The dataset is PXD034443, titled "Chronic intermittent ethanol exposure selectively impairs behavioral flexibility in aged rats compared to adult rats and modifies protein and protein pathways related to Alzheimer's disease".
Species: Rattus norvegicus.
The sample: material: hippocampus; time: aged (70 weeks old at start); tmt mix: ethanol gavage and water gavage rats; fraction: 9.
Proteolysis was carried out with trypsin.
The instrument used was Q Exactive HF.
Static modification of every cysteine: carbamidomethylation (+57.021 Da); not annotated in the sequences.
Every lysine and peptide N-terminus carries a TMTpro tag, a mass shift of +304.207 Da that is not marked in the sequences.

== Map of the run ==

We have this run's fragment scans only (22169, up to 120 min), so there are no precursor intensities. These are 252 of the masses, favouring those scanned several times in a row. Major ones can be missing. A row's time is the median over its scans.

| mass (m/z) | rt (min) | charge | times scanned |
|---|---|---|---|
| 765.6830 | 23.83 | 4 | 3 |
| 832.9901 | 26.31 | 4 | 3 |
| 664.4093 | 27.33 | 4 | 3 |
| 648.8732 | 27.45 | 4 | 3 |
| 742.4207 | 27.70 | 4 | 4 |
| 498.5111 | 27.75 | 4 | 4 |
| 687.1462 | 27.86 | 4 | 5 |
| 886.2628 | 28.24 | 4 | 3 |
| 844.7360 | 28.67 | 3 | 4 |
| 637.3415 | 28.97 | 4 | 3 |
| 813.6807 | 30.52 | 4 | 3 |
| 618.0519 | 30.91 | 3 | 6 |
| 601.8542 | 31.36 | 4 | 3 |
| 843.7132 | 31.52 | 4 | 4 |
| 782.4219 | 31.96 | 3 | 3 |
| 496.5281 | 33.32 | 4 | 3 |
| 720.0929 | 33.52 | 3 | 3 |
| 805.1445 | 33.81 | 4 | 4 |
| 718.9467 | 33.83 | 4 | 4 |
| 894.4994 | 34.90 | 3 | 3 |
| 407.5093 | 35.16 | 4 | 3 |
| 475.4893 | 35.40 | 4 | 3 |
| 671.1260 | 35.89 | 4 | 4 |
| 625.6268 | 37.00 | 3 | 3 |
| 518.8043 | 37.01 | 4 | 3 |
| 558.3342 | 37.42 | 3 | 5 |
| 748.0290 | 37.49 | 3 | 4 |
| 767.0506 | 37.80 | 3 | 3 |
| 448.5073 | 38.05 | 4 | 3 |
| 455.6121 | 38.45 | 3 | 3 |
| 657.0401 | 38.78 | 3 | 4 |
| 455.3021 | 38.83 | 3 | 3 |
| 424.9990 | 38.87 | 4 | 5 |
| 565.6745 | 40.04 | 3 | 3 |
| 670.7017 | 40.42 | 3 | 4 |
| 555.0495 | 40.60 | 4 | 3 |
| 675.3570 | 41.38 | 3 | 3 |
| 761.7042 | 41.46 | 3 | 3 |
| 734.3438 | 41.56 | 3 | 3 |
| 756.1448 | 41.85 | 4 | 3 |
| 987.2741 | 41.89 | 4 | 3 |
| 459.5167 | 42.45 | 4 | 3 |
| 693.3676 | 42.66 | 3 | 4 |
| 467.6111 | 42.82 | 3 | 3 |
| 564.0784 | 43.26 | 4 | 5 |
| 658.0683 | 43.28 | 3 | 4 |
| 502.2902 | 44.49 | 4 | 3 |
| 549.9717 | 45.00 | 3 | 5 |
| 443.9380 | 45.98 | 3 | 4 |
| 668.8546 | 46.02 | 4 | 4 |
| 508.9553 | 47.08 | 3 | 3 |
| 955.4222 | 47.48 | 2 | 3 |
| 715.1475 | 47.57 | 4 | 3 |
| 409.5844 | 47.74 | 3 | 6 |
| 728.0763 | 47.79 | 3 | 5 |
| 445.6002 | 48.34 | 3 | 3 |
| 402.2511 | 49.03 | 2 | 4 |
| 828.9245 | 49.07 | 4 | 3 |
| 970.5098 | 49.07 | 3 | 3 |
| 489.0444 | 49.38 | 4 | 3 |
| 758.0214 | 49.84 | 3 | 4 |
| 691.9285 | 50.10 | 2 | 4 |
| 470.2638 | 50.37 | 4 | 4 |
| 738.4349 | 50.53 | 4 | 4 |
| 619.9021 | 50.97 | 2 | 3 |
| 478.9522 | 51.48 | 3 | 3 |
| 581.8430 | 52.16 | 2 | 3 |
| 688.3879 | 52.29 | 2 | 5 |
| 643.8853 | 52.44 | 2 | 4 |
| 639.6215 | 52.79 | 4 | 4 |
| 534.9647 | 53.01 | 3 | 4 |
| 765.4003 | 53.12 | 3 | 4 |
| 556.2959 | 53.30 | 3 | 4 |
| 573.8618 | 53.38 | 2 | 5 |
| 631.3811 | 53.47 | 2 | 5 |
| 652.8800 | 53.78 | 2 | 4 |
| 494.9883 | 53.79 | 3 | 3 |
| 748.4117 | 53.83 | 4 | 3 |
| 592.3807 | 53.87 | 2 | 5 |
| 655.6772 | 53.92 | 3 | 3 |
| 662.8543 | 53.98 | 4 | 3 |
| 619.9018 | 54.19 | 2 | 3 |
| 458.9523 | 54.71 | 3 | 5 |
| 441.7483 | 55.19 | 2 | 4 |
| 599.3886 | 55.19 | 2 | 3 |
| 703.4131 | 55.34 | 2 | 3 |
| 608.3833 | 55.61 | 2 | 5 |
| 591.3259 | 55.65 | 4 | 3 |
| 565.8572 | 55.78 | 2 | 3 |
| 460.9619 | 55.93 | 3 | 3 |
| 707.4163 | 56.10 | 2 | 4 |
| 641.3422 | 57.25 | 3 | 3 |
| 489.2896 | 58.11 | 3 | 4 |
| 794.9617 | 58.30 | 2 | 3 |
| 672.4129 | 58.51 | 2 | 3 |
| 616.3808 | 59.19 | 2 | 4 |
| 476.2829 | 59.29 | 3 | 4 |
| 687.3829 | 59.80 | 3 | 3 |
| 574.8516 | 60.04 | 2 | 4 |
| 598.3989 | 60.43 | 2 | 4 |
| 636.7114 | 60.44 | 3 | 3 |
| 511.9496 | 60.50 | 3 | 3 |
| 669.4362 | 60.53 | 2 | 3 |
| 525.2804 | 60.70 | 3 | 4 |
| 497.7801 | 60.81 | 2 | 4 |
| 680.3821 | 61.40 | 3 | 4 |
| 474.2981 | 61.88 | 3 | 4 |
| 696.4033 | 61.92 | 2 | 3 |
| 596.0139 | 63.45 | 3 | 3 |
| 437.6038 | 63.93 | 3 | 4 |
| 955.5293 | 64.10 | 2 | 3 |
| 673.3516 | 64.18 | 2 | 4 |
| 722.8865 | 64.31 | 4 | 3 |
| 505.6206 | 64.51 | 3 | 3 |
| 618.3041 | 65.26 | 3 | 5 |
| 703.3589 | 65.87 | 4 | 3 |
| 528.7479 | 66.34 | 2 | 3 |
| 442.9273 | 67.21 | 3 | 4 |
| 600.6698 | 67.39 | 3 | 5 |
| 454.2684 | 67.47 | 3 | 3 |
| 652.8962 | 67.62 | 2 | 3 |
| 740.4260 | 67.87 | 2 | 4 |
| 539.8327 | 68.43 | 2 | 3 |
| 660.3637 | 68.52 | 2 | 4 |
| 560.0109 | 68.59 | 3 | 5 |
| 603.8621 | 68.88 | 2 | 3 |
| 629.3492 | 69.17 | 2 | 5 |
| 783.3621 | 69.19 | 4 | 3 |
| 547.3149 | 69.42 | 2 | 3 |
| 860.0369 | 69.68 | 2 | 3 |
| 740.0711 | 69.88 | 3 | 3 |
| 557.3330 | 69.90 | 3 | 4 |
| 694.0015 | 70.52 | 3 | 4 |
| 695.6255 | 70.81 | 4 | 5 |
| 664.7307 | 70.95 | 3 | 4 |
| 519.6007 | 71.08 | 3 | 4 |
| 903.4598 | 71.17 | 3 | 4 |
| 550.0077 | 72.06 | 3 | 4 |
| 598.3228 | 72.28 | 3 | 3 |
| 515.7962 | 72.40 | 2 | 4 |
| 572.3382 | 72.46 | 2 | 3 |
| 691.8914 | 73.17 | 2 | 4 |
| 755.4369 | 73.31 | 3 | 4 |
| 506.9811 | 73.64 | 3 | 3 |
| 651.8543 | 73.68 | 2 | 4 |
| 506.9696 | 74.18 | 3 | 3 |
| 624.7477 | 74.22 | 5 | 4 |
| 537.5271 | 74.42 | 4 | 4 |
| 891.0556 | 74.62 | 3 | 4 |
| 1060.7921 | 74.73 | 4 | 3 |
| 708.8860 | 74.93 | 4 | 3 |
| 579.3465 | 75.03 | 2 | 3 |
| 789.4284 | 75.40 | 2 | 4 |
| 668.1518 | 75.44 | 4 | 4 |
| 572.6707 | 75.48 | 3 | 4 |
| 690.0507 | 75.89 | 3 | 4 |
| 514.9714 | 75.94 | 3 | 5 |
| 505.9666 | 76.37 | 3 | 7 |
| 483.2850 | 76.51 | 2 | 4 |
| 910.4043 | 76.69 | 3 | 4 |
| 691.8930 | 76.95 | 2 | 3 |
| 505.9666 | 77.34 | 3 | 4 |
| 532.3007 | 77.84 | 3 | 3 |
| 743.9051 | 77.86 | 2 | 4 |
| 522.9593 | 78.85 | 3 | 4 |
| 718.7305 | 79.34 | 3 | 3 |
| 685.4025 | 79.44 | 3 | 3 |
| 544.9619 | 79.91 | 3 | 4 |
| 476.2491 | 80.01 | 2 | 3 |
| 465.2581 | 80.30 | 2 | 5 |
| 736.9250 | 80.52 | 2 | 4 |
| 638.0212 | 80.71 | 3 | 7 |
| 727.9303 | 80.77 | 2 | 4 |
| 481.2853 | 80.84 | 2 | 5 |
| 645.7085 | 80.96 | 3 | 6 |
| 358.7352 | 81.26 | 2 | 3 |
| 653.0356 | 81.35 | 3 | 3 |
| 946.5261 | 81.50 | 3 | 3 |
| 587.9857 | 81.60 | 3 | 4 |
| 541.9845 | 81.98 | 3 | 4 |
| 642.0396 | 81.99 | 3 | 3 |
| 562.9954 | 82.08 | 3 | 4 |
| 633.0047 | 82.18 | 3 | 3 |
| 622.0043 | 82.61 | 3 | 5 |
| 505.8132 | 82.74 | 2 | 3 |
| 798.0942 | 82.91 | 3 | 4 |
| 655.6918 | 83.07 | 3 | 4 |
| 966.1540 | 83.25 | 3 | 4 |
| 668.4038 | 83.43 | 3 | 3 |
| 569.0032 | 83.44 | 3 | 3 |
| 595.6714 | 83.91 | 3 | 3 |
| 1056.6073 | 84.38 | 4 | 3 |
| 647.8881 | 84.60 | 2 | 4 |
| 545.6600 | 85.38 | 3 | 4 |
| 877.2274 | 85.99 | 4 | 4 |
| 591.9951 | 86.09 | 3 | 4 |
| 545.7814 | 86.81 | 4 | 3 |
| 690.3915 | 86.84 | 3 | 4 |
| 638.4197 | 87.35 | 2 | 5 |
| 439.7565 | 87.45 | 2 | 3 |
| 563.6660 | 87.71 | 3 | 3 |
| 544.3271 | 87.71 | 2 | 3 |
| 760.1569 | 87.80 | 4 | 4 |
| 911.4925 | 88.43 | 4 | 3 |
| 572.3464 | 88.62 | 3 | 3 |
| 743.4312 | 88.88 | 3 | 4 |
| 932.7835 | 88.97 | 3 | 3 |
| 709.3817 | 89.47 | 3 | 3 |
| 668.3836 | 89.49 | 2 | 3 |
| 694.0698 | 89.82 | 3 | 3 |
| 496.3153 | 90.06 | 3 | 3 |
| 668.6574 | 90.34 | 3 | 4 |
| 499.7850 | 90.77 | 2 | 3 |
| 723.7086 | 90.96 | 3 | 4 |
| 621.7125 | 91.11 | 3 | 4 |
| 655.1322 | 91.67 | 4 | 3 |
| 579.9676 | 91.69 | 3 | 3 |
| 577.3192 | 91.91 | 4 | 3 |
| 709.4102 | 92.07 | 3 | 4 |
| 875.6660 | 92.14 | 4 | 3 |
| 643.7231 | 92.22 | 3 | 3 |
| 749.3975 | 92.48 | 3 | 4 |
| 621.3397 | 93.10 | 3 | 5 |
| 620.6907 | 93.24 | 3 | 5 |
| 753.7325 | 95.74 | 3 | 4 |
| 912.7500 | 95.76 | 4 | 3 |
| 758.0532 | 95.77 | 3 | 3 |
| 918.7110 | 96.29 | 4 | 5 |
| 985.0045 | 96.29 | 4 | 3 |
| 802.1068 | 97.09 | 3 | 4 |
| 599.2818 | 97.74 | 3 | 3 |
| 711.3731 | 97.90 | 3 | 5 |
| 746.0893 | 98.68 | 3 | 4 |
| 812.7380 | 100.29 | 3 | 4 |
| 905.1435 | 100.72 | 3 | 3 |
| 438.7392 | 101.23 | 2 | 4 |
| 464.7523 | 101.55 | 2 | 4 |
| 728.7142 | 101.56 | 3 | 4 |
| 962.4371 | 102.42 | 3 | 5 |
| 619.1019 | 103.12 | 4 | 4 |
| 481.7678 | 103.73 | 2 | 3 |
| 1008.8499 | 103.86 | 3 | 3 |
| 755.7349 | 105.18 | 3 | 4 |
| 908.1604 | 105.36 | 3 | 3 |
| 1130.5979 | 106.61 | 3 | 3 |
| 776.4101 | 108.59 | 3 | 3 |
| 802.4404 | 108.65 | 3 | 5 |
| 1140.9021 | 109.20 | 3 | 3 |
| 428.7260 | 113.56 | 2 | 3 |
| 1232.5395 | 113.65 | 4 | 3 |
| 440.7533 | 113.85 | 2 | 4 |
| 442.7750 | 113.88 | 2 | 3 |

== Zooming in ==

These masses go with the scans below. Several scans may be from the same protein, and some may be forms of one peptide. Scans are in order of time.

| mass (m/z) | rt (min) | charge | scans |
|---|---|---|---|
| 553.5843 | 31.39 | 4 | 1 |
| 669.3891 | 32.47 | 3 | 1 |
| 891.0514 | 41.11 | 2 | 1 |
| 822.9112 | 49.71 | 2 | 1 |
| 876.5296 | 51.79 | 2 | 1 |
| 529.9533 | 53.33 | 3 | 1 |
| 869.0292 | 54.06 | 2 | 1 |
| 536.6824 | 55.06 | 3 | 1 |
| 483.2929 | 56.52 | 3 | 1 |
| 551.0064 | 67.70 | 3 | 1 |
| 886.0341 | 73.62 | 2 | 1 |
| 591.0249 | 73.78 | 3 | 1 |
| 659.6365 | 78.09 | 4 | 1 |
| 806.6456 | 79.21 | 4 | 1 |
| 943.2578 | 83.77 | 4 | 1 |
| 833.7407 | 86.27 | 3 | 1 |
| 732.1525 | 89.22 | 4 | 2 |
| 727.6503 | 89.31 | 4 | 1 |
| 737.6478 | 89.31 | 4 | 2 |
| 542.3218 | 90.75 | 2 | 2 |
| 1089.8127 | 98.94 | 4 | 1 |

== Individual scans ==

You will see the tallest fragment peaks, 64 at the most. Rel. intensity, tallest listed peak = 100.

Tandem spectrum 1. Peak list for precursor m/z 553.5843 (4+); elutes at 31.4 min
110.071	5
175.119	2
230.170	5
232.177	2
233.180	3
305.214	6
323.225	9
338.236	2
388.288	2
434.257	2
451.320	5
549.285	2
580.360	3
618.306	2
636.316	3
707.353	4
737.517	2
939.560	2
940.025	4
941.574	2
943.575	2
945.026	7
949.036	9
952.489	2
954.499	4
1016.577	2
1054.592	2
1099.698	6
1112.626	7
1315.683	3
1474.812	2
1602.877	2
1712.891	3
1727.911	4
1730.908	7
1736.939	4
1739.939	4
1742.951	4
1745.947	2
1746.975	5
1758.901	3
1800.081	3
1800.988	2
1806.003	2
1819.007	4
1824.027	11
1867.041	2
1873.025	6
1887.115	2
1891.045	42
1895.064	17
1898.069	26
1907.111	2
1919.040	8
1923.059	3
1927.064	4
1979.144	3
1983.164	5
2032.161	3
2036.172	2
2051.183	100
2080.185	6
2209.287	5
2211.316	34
Candidates:
1. KMEDSKEK 90%
Protein: Ras-related protein Ral-A (Rala, P63322)
Peaks accounted for:
451.320  y1
580.360  y2
1099.698  y4
1474.812  y7
737.517  b1
1112.626  b4
2211.316  prec
305.214  tag ion

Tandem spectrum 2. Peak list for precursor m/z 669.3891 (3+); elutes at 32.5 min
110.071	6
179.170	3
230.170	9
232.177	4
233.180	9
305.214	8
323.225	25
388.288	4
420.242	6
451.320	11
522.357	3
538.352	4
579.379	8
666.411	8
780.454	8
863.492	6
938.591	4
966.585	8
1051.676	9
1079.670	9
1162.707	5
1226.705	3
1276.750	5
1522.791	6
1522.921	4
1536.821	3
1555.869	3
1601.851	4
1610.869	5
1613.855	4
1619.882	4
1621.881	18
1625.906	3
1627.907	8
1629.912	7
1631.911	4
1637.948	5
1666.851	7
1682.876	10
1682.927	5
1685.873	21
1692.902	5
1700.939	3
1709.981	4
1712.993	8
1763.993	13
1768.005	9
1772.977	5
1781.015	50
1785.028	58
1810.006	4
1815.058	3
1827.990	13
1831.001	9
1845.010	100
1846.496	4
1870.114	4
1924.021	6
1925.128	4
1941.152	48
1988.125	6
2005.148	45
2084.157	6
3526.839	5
Candidates:
1. DKNLM[Oxidation]NSGAK 90%
Protein: Unconventional myosin-Va (Myo5a, Q9QYF3)
Peaks accounted for:
451.320  y1
522.357  y2
579.379  y3
666.411  y4
780.454  y5
420.242  b1
966.585  b3
1079.670  b4
1226.705  b5
863.492  y6-CH4SO
1522.921  y9-CH4SO
1162.707  b5-CH4SO
1276.750  b6-CH4SO
938.591  a3
1051.676  a4
305.214  tag ion

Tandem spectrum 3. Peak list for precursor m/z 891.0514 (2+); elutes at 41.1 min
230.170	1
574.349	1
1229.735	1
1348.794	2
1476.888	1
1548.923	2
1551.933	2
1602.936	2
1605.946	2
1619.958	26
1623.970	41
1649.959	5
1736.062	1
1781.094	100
Candidates:
1. KLVEETK, carrying a sodium ion in place of a proton (+21.982 Da) at an undetermined site 40%
Protein: Unconventional myosin-Va (Myo5a, Q9QYF3), if the peptide is right
Peaks accounted for:
1229.735  b5
1781.094  prec

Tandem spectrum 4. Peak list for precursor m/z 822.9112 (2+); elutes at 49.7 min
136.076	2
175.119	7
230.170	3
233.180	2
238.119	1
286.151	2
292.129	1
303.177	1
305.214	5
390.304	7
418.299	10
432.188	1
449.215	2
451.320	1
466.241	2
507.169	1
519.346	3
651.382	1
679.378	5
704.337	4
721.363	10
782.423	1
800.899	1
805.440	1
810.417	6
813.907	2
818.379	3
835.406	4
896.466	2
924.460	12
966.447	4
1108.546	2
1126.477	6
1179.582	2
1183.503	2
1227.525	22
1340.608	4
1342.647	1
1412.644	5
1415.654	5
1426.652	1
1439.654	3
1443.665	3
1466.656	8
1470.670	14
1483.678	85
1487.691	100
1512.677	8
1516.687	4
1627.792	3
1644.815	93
Candidates:
1. ITCMNPSAYQR 99%
Protein: Versican core protein (Fragments) (Vcan, Q9ERB4)
Peaks accounted for:
175.119  y1
303.177  y2
466.241  y3
721.363  y6
835.406  y7
966.447  y8
1126.477  y9
1227.525  y10
418.299  b1
519.346  b2
679.378  b3
810.417  b4
924.460  b5
1108.546  b7
1179.582  b8
1342.647  b9
286.151  y2-NH3
449.215  y3-NH3
704.337  y6-NH3
818.379  y7-NH3
390.304  a1
651.382  a3
782.423  a4
896.466  a5
813.907  prec-H2O++
1644.815  prec
507.169  int(TCMN)
136.076  imm(Y)
305.214  tag ion

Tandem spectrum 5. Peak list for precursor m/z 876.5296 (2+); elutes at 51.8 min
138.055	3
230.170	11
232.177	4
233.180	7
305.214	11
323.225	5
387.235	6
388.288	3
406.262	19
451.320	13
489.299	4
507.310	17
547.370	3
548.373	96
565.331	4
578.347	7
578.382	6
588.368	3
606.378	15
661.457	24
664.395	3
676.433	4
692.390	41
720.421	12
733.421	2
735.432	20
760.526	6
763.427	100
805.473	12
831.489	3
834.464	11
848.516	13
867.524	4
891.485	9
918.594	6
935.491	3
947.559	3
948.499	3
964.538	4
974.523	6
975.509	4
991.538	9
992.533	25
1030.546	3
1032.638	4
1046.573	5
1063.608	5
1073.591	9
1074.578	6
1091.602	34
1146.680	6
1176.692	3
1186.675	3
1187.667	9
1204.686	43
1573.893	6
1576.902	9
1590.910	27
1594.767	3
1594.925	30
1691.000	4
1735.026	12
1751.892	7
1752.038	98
Candidates:
1. TTVNNGTVLPK 99%
Protein: Echinoderm microtubule-associated protein-like 1 (Eml1, Q4V8C3)
Peaks accounted for:
451.320  y1
548.373  y2
661.457  y3
760.526  y4
918.594  y6
1032.638  y7
1146.680  y8
406.262  b1
507.310  b2
606.378  b3
720.421  b4
834.464  b5
891.485  b6
992.533  b7
1091.602  b8
1204.686  b9
565.331  y8-NH3++
489.299  b2-H2O
588.368  b3-H2O
974.523  b7-H2O
975.509  b7-NH3
1073.591  b8-H2O
1074.578  b8-NH3
1186.675  b9-H2O
1187.667  b9-NH3
578.382  a3
964.538  a7
1063.608  a8
1176.692  a9
867.524  prec-H2O++
305.214  tag ion

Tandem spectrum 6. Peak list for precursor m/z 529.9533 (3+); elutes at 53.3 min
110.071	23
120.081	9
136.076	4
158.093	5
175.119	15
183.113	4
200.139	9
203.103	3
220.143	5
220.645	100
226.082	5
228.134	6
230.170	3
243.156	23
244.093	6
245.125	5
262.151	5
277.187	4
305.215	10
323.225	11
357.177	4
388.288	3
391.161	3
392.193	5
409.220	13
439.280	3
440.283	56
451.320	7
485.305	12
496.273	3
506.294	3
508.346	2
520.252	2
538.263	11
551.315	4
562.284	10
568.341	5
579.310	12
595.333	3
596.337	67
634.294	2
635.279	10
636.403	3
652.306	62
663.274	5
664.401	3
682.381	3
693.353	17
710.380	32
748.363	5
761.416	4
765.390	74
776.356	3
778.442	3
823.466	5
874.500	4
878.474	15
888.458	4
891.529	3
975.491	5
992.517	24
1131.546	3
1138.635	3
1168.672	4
Candidates:
1. YQNLLNEFSR 99%
Protein: Unconventional myosin-Va (Myo5a, Q9QYF3)
Peaks accounted for:
175.119  y1
262.151  y2
409.220  y3
538.263  y4
652.306  y5
765.390  y6
878.474  y7
992.517  y8
596.337  b2
710.380  b3
823.466  b4
158.093  y1-NH3
245.125  y2-NH3
392.193  y3-NH3
520.252  y4-H2O
634.294  y5-H2O
635.279  y5-NH3
748.363  y6-NH3
975.491  y8-NH3
579.310  b2-NH3
693.353  b3-NH3
440.283  a1
568.341  a2
682.381  a3
200.139  int(NL-CO)
226.082  int(NE-H2O)
228.134  int(NL)
244.093  int(NE)
357.177  int(LNE)
391.161  int(NEF)
120.081  imm(F)
136.076  imm(Y)
305.215  tag ion

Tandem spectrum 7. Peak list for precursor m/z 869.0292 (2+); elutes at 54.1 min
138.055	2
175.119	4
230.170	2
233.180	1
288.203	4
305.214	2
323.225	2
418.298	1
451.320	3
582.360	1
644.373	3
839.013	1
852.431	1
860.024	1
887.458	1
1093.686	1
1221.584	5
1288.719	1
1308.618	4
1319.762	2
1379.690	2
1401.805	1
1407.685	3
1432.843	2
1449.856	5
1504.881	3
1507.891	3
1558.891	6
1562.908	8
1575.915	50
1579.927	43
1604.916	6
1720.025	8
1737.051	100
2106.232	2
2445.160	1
Candidates:
1. LKNELNELR 90%
Protein: Unconventional myosin-Va (Myo5a, Q9QYF3)
Peaks accounted for:
175.119  y1
288.203  y2
644.373  y5
887.458  y7
1319.762  y8
418.298  b1
1093.686  b4
1449.856  b7
860.024  prec-H2O++
1737.051  prec
305.214  tag ion

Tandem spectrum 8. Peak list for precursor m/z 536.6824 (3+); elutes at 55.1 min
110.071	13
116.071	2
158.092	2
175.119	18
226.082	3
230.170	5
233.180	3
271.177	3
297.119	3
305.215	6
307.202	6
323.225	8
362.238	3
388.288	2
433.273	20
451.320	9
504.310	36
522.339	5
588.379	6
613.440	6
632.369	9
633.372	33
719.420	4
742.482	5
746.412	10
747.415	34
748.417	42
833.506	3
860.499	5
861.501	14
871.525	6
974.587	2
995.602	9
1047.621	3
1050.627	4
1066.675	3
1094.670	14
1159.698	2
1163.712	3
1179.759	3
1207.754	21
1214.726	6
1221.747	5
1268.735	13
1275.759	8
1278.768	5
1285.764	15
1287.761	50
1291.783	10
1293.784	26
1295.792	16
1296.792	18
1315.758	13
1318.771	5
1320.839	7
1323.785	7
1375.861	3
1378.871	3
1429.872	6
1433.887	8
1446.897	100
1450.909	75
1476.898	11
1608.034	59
Candidates:
1. KEEVLILR 90%
Protein: Unconventional myosin-Va (Myo5a, Q9QYF3) (or a close relative)
Peaks accounted for:
175.119  y1
613.440  y5
742.482  y6
871.525  y7
995.602  b3
1094.670  b4
1207.754  b5
1320.839  b6
158.092  y1-NH3
271.177  y2-NH3
1066.675  a4
1179.759  a5
1608.034  prec
305.215  tag ion

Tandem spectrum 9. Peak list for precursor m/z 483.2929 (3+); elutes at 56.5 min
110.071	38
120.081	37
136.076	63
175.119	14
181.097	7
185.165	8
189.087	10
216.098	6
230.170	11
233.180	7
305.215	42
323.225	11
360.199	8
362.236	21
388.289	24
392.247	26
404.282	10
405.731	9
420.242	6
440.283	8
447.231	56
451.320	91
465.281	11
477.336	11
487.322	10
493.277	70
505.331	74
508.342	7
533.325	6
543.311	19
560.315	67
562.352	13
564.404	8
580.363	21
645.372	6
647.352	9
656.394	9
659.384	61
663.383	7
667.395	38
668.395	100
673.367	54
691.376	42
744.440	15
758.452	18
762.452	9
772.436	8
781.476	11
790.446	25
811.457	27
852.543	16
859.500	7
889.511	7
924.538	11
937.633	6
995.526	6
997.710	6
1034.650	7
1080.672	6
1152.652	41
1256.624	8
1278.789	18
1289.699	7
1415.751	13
Candidates:
1. SLYLSEK 99%
Protein: Metal transporter (Cnnm1, A0A8I6G7K3)
Peaks accounted for:
451.320  y1
580.363  y2
667.395  y3
392.247  b1
505.331  b2
668.395  b3
781.476  b4
562.352  y2-H2O
487.322  b2-H2O
477.336  a2
136.076  imm(Y)
305.215  tag ion

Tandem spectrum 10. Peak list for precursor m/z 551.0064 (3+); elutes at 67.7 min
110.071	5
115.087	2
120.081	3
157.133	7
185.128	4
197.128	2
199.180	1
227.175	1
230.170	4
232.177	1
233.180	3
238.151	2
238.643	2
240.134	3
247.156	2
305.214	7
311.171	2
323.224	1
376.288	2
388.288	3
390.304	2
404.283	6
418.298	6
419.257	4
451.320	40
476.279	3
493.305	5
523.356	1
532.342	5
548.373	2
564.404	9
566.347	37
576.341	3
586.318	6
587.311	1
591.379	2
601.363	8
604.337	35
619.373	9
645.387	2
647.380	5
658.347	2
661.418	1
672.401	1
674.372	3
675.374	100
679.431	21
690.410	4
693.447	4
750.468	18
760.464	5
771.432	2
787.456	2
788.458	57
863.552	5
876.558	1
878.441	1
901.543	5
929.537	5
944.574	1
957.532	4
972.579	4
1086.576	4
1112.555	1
Candidates:
1. NGQALLALDK 99%
Protein: Actin-binding LIM protein 1 (Ablim1, A0A8I5Y6A1)
Peaks accounted for:
451.320  y1
566.347  y2
679.431  y3
750.468  y4
863.552  y5
419.257  b1
476.279  b2
604.337  b3
675.374  b4
788.458  b5
901.543  b6
972.579  b7
661.418  y3-H2O
587.311  b3-NH3
658.347  b4-NH3
771.432  b5-NH3
576.341  a3
647.380  a4
760.464  a5
157.133  int(AL-CO)
185.128  int(AL)
199.180  int(LL-CO)
227.175  int(LL)
305.214  tag ion

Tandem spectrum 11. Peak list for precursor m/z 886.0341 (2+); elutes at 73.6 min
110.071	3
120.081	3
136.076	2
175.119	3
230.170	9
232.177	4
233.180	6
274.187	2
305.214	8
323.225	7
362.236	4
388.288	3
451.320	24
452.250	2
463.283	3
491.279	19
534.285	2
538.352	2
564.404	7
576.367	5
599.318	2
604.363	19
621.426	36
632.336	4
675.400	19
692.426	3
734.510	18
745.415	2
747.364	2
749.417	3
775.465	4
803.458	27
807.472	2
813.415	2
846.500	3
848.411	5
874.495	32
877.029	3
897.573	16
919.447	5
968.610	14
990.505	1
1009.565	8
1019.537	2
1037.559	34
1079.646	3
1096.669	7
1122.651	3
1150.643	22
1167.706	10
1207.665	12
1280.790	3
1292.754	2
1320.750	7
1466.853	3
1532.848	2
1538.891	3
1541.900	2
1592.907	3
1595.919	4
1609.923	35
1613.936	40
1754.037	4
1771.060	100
Candidates:
1. GEIAQAYIGLK 99%
Protein: Unconventional myosin-Va (Myo5a, Q9QYF3)
Peaks accounted for:
451.320  y1
564.404  y2
621.426  y3
734.510  y4
897.573  y5
968.610  y6
1096.669  y7
1167.706  y8
1280.790  y9
362.236  b1
491.279  b2
604.363  b3
675.400  b4
803.458  b5
874.495  b6
1037.559  b7
1150.643  b8
1207.665  b9
1320.750  b10
1079.646  y7-NH3
463.283  a2
576.367  a3
775.465  a5
846.500  a6
1009.565  a7
1122.651  a8
1292.754  a10
877.029  prec-H2O++
1771.060  prec
136.076  imm(Y)
305.214  tag ion

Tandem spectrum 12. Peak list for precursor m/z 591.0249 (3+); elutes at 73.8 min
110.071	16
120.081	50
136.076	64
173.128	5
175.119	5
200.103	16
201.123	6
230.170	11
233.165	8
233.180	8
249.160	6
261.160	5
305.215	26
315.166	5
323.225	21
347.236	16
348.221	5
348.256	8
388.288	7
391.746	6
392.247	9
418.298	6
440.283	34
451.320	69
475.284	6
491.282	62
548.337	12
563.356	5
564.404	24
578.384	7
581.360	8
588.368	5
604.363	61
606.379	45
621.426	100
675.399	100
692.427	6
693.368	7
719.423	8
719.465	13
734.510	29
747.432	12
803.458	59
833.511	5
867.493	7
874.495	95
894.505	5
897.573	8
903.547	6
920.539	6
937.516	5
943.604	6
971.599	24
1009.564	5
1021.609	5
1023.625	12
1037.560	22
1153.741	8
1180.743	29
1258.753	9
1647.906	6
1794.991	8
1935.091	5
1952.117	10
Same neutral mass as scan 11, at another charge and at about the same time. Shared peaks include scan 11's b5, b6, b7, y1, y2, y3, y4 and y5.
Candidates:
1. GEIAQAYIGLK 99%
Protein: Unconventional myosin-Va (Myo5a, Q9QYF3)
Peaks accounted for:
451.320  y1
564.404  y2
621.426  y3
734.510  y4
897.573  y5
491.282  b2
604.363  b3
675.399  b4
803.458  b5
874.495  b6
1037.560  b7
1009.564  a7
200.103  int(AQ)
136.076  imm(Y)
305.215  tag ion

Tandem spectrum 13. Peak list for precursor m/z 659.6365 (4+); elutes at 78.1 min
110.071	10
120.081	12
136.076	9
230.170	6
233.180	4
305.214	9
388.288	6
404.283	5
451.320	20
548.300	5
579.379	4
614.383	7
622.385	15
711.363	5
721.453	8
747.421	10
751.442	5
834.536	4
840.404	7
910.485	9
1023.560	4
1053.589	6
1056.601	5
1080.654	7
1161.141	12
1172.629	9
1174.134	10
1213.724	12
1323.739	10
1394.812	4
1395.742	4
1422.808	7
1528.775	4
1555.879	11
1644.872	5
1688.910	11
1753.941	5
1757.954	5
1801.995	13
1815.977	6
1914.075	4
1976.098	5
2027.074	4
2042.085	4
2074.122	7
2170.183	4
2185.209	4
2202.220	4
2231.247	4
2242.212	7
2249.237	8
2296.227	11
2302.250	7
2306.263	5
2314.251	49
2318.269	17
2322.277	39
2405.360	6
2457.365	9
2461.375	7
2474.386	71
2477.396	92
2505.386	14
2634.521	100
Candidates: not identified

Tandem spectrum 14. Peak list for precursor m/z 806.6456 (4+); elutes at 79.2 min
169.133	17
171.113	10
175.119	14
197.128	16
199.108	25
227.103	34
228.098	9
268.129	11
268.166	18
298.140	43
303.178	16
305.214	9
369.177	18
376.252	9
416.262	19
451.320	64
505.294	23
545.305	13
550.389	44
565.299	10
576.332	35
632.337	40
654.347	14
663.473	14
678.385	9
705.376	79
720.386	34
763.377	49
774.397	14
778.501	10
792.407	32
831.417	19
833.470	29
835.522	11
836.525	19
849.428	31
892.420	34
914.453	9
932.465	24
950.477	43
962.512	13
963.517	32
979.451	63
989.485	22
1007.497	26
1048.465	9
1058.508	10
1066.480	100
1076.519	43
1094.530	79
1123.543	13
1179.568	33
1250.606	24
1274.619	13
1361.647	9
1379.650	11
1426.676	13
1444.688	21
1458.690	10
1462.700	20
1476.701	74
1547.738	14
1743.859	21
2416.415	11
Candidates:
1. AEAESGTGSPTSTPVAPEALSSEMSELGAR 99%
Protein: Calmodulin regulated spectrin-associated protein family, member 3 (Camsap3, A0A8I6AHT4)
Peaks accounted for:
175.119  y1
303.178  y3
416.262  y4
545.305  y5
632.337  y6
763.377  y7
892.420  y8
979.451  y9
1066.480  y10
1179.568  y11
1250.606  y12
1476.701  y14
1547.738  y15
1743.859  y17
376.252  b1
505.294  b2
576.332  b3
705.376  b4
792.407  b5
849.428  b6
950.477  b7
1007.497  b8
1094.530  b9
1379.650  b12
1048.465  y10-H2O
1458.690  y14-H2O
774.397  b5-H2O
831.417  b6-H2O
932.465  b7-H2O
989.485  b8-H2O
1076.519  b9-H2O
1274.619  b11-H2O
1361.647  b12-H2O
1462.700  b13-H2O
169.133  int(PV-CO)
171.113  int(VA)
197.128  int(PV)
199.108  int(PT)
227.103  int(PE)
268.166  int(PVA)
298.140  int(APE)
369.177  int(APEA)
565.299  int(PVAPEA)
305.214  tag ion

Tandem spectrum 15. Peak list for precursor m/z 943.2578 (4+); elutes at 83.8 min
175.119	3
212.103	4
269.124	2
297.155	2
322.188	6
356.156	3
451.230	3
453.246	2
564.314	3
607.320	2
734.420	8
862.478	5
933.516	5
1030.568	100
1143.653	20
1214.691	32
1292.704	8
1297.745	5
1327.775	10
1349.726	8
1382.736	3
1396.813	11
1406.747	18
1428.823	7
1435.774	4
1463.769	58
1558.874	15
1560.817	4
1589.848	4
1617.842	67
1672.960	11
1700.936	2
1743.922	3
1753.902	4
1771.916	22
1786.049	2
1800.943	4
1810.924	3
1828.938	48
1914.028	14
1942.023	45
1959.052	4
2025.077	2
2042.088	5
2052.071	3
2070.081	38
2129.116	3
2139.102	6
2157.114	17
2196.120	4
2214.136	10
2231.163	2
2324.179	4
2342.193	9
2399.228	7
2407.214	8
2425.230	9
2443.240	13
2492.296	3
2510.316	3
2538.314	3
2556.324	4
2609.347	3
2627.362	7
Candidates:
1. QTVNR[Methyl]GGGGFGGGPGPGGLQSGQTIALPAQGLIEFR 75%
Protein: Transcriptional regulator protein Pur-beta (Purb, Q68A21), if the peptide is right
Peaks accounted for:
175.119  y1
322.188  y2
451.230  y3
564.314  y4
734.420  y6
862.478  y7
933.516  y8
1030.568  y9
1143.653  y10
1214.691  y11
1327.775  y12
1428.823  y13
1700.936  y16
1292.704  b10
1349.726  b11
1406.747  b12
1463.769  b13
1560.817  b14
1617.842  b15
1771.916  b17
1828.938  b18
1942.023  b19
2070.081  b20
2157.114  b21
2214.136  b22
2342.193  b23
2443.240  b24
2556.324  b25
2627.362  b26
1753.902  b17-H2O
1810.924  b18-H2O
2052.071  b20-H2O
2139.102  b21-H2O
2196.120  b22-H2O
2324.179  b23-H2O
2425.230  b24-H2O
2538.314  b25-H2O
2609.347  b26-H2O
1435.774  a13
1589.848  a15
1743.922  a17
1800.943  a18
1914.028  a19
2042.088  a20
2129.116  a21
212.103  int(GGP)
269.124  int(GGGP)
297.155  int(PAQ)
453.246  int(PGGLQ)

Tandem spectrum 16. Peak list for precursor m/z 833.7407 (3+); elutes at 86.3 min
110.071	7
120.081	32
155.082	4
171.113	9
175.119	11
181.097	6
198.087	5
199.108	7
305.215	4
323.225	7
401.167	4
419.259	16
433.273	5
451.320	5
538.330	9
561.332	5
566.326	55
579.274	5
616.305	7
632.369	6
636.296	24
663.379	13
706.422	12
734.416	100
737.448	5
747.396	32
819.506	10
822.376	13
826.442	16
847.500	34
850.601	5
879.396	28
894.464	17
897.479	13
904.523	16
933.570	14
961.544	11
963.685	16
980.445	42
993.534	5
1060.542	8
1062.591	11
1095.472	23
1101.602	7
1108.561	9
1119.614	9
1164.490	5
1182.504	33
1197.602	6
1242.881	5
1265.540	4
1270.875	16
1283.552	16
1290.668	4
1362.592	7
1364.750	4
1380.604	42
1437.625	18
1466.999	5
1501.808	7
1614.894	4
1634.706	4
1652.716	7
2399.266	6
Candidates:
1. NFPAIGGTGPTSDTGWGCMLR 99%
Protein: Cysteine protease ATG4B (Atg4b, A0A0G2QC33)
Peaks accounted for:
175.119  y1
579.274  y4
636.296  y5
822.376  y6
879.396  y7
980.445  y8
1095.472  y9
1182.504  y10
1283.552  y11
1380.604  y12
1437.625  y13
1652.716  y16
419.259  b1
566.326  b2
663.379  b3
734.416  b4
847.500  b5
904.523  b6
961.544  b7
1062.591  b8
1119.614  b9
1164.490  y10-H2O
1265.540  y11-H2O
1362.592  y12-H2O
1634.706  y16-H2O
1101.602  b9-H2O
538.330  a2
706.422  a4
819.506  a5
155.082  int(GP)
171.113  int(IG)
181.097  int(PT-H2O)
199.108  int(PT)
401.167  int(PTSD)
120.081  imm(F)
305.215  tag ion

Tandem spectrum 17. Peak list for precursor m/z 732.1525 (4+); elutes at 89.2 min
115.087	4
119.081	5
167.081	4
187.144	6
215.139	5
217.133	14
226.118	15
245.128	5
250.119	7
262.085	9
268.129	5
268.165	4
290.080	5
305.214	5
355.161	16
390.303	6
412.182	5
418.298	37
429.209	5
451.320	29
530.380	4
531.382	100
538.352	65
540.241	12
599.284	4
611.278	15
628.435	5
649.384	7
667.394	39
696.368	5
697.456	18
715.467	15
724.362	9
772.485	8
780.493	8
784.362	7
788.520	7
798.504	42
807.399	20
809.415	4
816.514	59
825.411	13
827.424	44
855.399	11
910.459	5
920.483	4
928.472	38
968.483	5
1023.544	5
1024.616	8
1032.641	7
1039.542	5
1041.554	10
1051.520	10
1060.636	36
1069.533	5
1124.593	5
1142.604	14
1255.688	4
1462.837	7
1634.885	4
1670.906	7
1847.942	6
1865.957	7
Candidates:
1. IIPSTPFPQEGQALTLTCESK 99%
Protein: Cell adhesion molecule 2 (Cadm2, Q1WIM2)
Peaks accounted for:
451.320  y1
538.352  y2
667.394  y3
827.424  y4
928.472  y5
1041.554  y6
1142.604  y7
1255.688  y8
1865.957  y14
418.298  b1
531.382  b2
628.435  b3
715.467  b4
816.514  b5
1060.636  b7
1670.906  b13
649.384  y3-H2O
809.415  y4-H2O
910.459  y5-H2O
1023.544  y6-H2O
1124.593  y7-H2O
1847.942  y14-H2O
697.456  b4-H2O
798.504  b5-H2O
390.303  a1
788.520  a5
1032.641  a7
187.144  int(LT-CO)
215.139  int(LT)
217.133  int(PF-CO)
226.118  int(PQ)
245.128  int(PF)
262.085  int(TC)
290.080  int(CE)
355.161  int(PQE)
412.182  int(PQEG)
540.241  int(PQEGQ)
599.284  int(PFPQE)
611.278  int(PQEGQA)
305.214  tag ion

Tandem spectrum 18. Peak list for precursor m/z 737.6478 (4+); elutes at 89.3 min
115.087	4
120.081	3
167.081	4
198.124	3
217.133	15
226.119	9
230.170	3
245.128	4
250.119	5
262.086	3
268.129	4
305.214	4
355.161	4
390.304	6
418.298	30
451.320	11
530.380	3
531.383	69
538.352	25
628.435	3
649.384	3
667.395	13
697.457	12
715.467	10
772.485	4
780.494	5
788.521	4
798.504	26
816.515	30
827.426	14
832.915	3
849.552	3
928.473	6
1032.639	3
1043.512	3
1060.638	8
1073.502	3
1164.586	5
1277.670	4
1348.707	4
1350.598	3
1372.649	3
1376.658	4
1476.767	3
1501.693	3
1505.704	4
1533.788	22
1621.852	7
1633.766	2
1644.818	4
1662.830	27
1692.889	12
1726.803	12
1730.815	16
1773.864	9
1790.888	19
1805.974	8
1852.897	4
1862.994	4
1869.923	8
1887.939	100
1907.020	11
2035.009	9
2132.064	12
Compared with scan 17, the neutral mass is about 21.98 Da heavier. Recurring here: that scan's b4, b5, b7, y1, y2, y3, y4 and y5. Moved by the same mass: scan 17's b13 to 1692.889, y14 to 1887.939.
Candidates:
1. IIPSTPFPQEGQALTLTCESK, carrying a sodium ion in place of a proton (+21.982 Da) at an undetermined site 90%
Protein: Cell adhesion molecule 2 (Cadm2, Q1WIM2)
Peaks accounted for:
451.320  y1
538.352  y2
667.395  y3
827.426  y4
928.473  y5
1662.830  y12
1790.888  y13
1887.939  y14
2035.009  y15
2132.064  y16
418.298  b1
531.383  b2
628.435  b3
715.467  b4
816.515  b5
1060.638  b7
1621.852  b12
1692.889  b13
1805.974  b14
1907.020  b15
649.384  y3-H2O
1644.818  y12-H2O
1773.864  y13-NH3
1869.923  y14-H2O
697.457  b4-H2O
798.504  b5-H2O
1476.767  b11-NH3
390.304  a1
788.521  a5
1032.639  a7
198.124  int(PQ-CO)
217.133  int(PF-CO)
226.119  int(PQ)
245.128  int(PF)
262.086  int(TC)
120.081  imm(F)
305.214  tag ion

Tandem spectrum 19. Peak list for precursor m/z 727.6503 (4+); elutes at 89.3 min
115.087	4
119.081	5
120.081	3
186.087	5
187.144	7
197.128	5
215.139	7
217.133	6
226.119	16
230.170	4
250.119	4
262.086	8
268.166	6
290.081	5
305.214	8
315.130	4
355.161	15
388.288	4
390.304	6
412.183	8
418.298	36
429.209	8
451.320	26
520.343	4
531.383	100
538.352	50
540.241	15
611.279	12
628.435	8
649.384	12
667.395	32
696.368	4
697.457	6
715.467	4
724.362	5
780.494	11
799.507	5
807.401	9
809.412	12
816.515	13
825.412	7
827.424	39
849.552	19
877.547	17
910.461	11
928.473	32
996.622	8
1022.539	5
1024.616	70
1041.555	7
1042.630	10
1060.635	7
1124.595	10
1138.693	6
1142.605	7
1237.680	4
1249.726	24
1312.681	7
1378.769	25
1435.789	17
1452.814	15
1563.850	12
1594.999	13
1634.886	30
Candidates:
1. IIPST[Dehydrated]PFPQEGQALTLTCESK 50%
2. IIPSTPFPQEGQALT[Dehydrated]LTCESK 20%
3. IIPSTPFPQE[Dehydrated]GQALTLTCESK 10%
The doubt is over which residue is modified.
Protein: Cell adhesion molecule 2 (Cadm2, Q1WIM2), if the peptide is right
Fragments explained for the leading candidate:
451.320  y1
538.352  y2
667.395  y3
827.424  y4
928.473  y5
1041.555  y6
1142.605  y7
418.298  b1
531.383  b2
628.435  b3
715.467  b4
1042.630  b7
520.343  y2-H2O
649.384  y3-H2O
809.412  y4-H2O
910.461  y5-H2O
1124.595  y7-H2O
1237.680  y8-H2O
697.457  b4-H2O
780.494  b5-H2O
877.547  b6-H2O
1024.616  b7-H2O
1249.726  b9-H2O
1378.769  b10-H2O
1435.789  b11-H2O
1563.850  b12-H2O
1634.886  b13-H2O
390.304  a1
186.087  int(GQ)
187.144  int(LT-CO)
197.128  int(LT-H2O)
215.139  int(LT)
226.119  int(PQ)
262.086  int(TC)
290.081  int(CE)
315.130  int(QEG)
355.161  int(PQE)
412.183  int(PQEG)
540.241  int(PQEGQ)
611.279  int(PQEGQA)
120.081  imm(F)
305.214  tag ion

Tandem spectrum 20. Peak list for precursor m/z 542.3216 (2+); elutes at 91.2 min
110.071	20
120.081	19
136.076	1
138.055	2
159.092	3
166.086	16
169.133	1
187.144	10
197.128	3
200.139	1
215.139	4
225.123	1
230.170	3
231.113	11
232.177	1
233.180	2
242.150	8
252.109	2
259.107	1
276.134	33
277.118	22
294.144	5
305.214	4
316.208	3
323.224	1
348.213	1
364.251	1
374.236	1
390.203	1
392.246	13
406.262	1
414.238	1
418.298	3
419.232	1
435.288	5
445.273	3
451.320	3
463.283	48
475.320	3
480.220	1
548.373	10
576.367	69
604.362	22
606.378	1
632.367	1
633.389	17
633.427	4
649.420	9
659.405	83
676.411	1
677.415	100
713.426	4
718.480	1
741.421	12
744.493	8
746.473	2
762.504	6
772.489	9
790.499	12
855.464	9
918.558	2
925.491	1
Candidates:
1. SALTLQF 90%
2. SALTIQF 5%
I/L variants: identical fragment masses.
Protein: Ras-related protein Ral-A (Rala, P63322) (or a close relative)
Fragments explained for the leading candidate:
166.086  y1
294.144  y2
392.246  b1
463.283  b2
576.367  b3
677.415  b4
790.499  b5
918.558  b6
276.134  y2-H2O
277.118  y2-NH3
390.203  y3-NH3
445.273  b2-H2O
659.405  b4-H2O
772.489  b5-H2O
364.251  a1
435.288  a2
548.373  a3
649.420  a4
762.504  a5
187.144  int(LT-CO)
197.128  int(LT-H2O)
215.139  int(LT)
242.150  int(LQ)
120.081  imm(F)
305.214  tag ion

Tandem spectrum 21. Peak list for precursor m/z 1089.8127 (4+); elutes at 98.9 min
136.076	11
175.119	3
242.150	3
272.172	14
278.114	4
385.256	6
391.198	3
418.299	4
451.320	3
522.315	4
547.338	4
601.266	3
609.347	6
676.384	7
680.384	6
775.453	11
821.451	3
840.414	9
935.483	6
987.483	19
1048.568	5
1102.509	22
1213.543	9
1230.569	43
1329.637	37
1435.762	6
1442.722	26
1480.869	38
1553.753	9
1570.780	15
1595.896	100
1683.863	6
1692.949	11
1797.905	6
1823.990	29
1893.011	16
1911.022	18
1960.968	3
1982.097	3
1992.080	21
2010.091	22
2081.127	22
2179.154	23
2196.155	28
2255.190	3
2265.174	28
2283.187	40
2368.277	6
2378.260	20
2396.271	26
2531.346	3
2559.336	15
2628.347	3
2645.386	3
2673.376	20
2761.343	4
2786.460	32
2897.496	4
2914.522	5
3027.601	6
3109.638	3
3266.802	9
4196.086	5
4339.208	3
Candidates:
1. LEEVCLKDPMSVADSLYNLQLVQDFCASHLPR 99%
Protein: Calmodulin regulated spectrin-associated protein family, member 3 (Camsap3, A0A8I6AHT4)
Peaks accounted for:
175.119  y1
272.172  y2
385.256  y3
522.315  y4
609.347  y5
680.384  y6
840.414  y7
987.483  y8
1102.509  y9
1230.569  y10
1329.637  y11
1442.722  y12
1570.780  y13
1683.863  y14
1797.905  y15
1960.968  y16
2761.343  y24
418.299  b1
547.338  b2
676.384  b3
775.453  b4
935.483  b5
1048.568  b6
1480.869  b7
1595.896  b8
1692.949  b9
1823.990  b10
1911.022  b11
2010.091  b12
2081.127  b13
2196.155  b14
2283.187  b15
2396.271  b16
2559.336  b17
2673.376  b18
2786.460  b19
2914.522  b20
3027.601  b21
1213.543  y10-NH3
1553.753  y13-NH3
1893.011  b11-H2O
1992.080  b12-H2O
2265.174  b15-H2O
2378.260  b16-H2O
2897.496  b20-NH3
3109.638  b22-NH3
1982.097  a12
2255.190  a15
2368.277  a16
2531.346  a17
2645.386  a18
242.150  int(LQ)
278.114  int(YN)
391.198  int(LYN)
601.266  int(PMSVAD)
821.451  int(CLKD)
136.076  imm(Y)

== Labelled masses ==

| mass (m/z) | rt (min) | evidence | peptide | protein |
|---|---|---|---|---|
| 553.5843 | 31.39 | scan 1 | KMEDSKEK | Rala |
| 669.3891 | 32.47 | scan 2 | DKNLM[Oxidation]NSGAK | Myo5a |
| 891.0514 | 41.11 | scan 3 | KLVEETK plus a sodium ion in place of a proton (+21.982 Da), site not determined (only a guess) | Myo5a, if the peptide is right |
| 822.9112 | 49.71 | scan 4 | ITCMNPSAYQR | Vcan |
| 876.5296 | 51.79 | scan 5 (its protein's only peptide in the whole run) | TTVNNGTVLPK | Eml1 (rests on one peptide) |
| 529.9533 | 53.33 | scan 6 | YQNLLNEFSR | Myo5a |
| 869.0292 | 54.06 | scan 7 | LKNELNELR | Myo5a |
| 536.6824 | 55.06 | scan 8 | KEEVLILR | Myo5a (or a close relative) |
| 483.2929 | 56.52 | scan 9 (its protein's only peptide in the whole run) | SLYLSEK | Cnnm1 (rests on one peptide) |
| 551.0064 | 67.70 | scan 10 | NGQALLALDK | Ablim1 |
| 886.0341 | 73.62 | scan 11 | GEIAQAYIGLK | Myo5a |
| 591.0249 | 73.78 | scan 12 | GEIAQAYIGLK | Myo5a |
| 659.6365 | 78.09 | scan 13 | not assigned | - |
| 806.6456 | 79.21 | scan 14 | AEAESGTGSPTSTPVAPEALSSEMSELGAR | Camsap3 |
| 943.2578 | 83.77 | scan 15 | QTVNR[Methyl]GGGGFGGGPGPGGLQSGQTIALPAQGLIEFR (uncertain) | Purb, if the peptide is right |
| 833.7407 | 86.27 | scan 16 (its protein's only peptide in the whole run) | NFPAIGGTGPTSDTGWGCMLR | Atg4b (rests on one peptide) |
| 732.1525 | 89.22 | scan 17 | IIPSTPFPQEGQALTLTCESK | Cadm2 |
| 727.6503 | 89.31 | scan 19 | IIPST[Dehydrated]PFPQEGQALTLTCESK (only a guess) | Cadm2, if the peptide is right |
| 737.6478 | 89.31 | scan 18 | IIPSTPFPQEGQALTLTCESK + a sodium ion in place of a proton (+21.982 Da) (site open) | Cadm2 |
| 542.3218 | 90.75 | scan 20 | SALTLQF | Rala (or a close relative) |
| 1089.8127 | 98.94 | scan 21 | LEEVCLKDPMSVADSLYNLQLVQDFCASHLPR | Camsap3 |

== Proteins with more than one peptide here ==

- Scans 1 and 20: 2 peptides of Ras-related protein Ral-A (Rala, P63322). These scans cover residues 28-34 and 179-186 of its 206 residues. 1 of the peptides could also come from a close relative.
- Scans 2, 6, 7, 8, 11 and 12: 5 peptides of Unconventional myosin-Va (Myo5a, Q9QYF3). These scans cover residues 1078-1087, 1218-1226, 1263-1270, 1306-1316 and 1705-1714 of its 1828 residues. 1 of the peptides could also come from a close relative. Scan 3 may belong here too.
- Scans 14 and 21: 2 peptides of Calmodulin regulated spectrin-associated protein family, member 3 (Camsap3, A0A8I6AHT4). These scans cover residues 279-310 and 607-636 of its 1281 residues.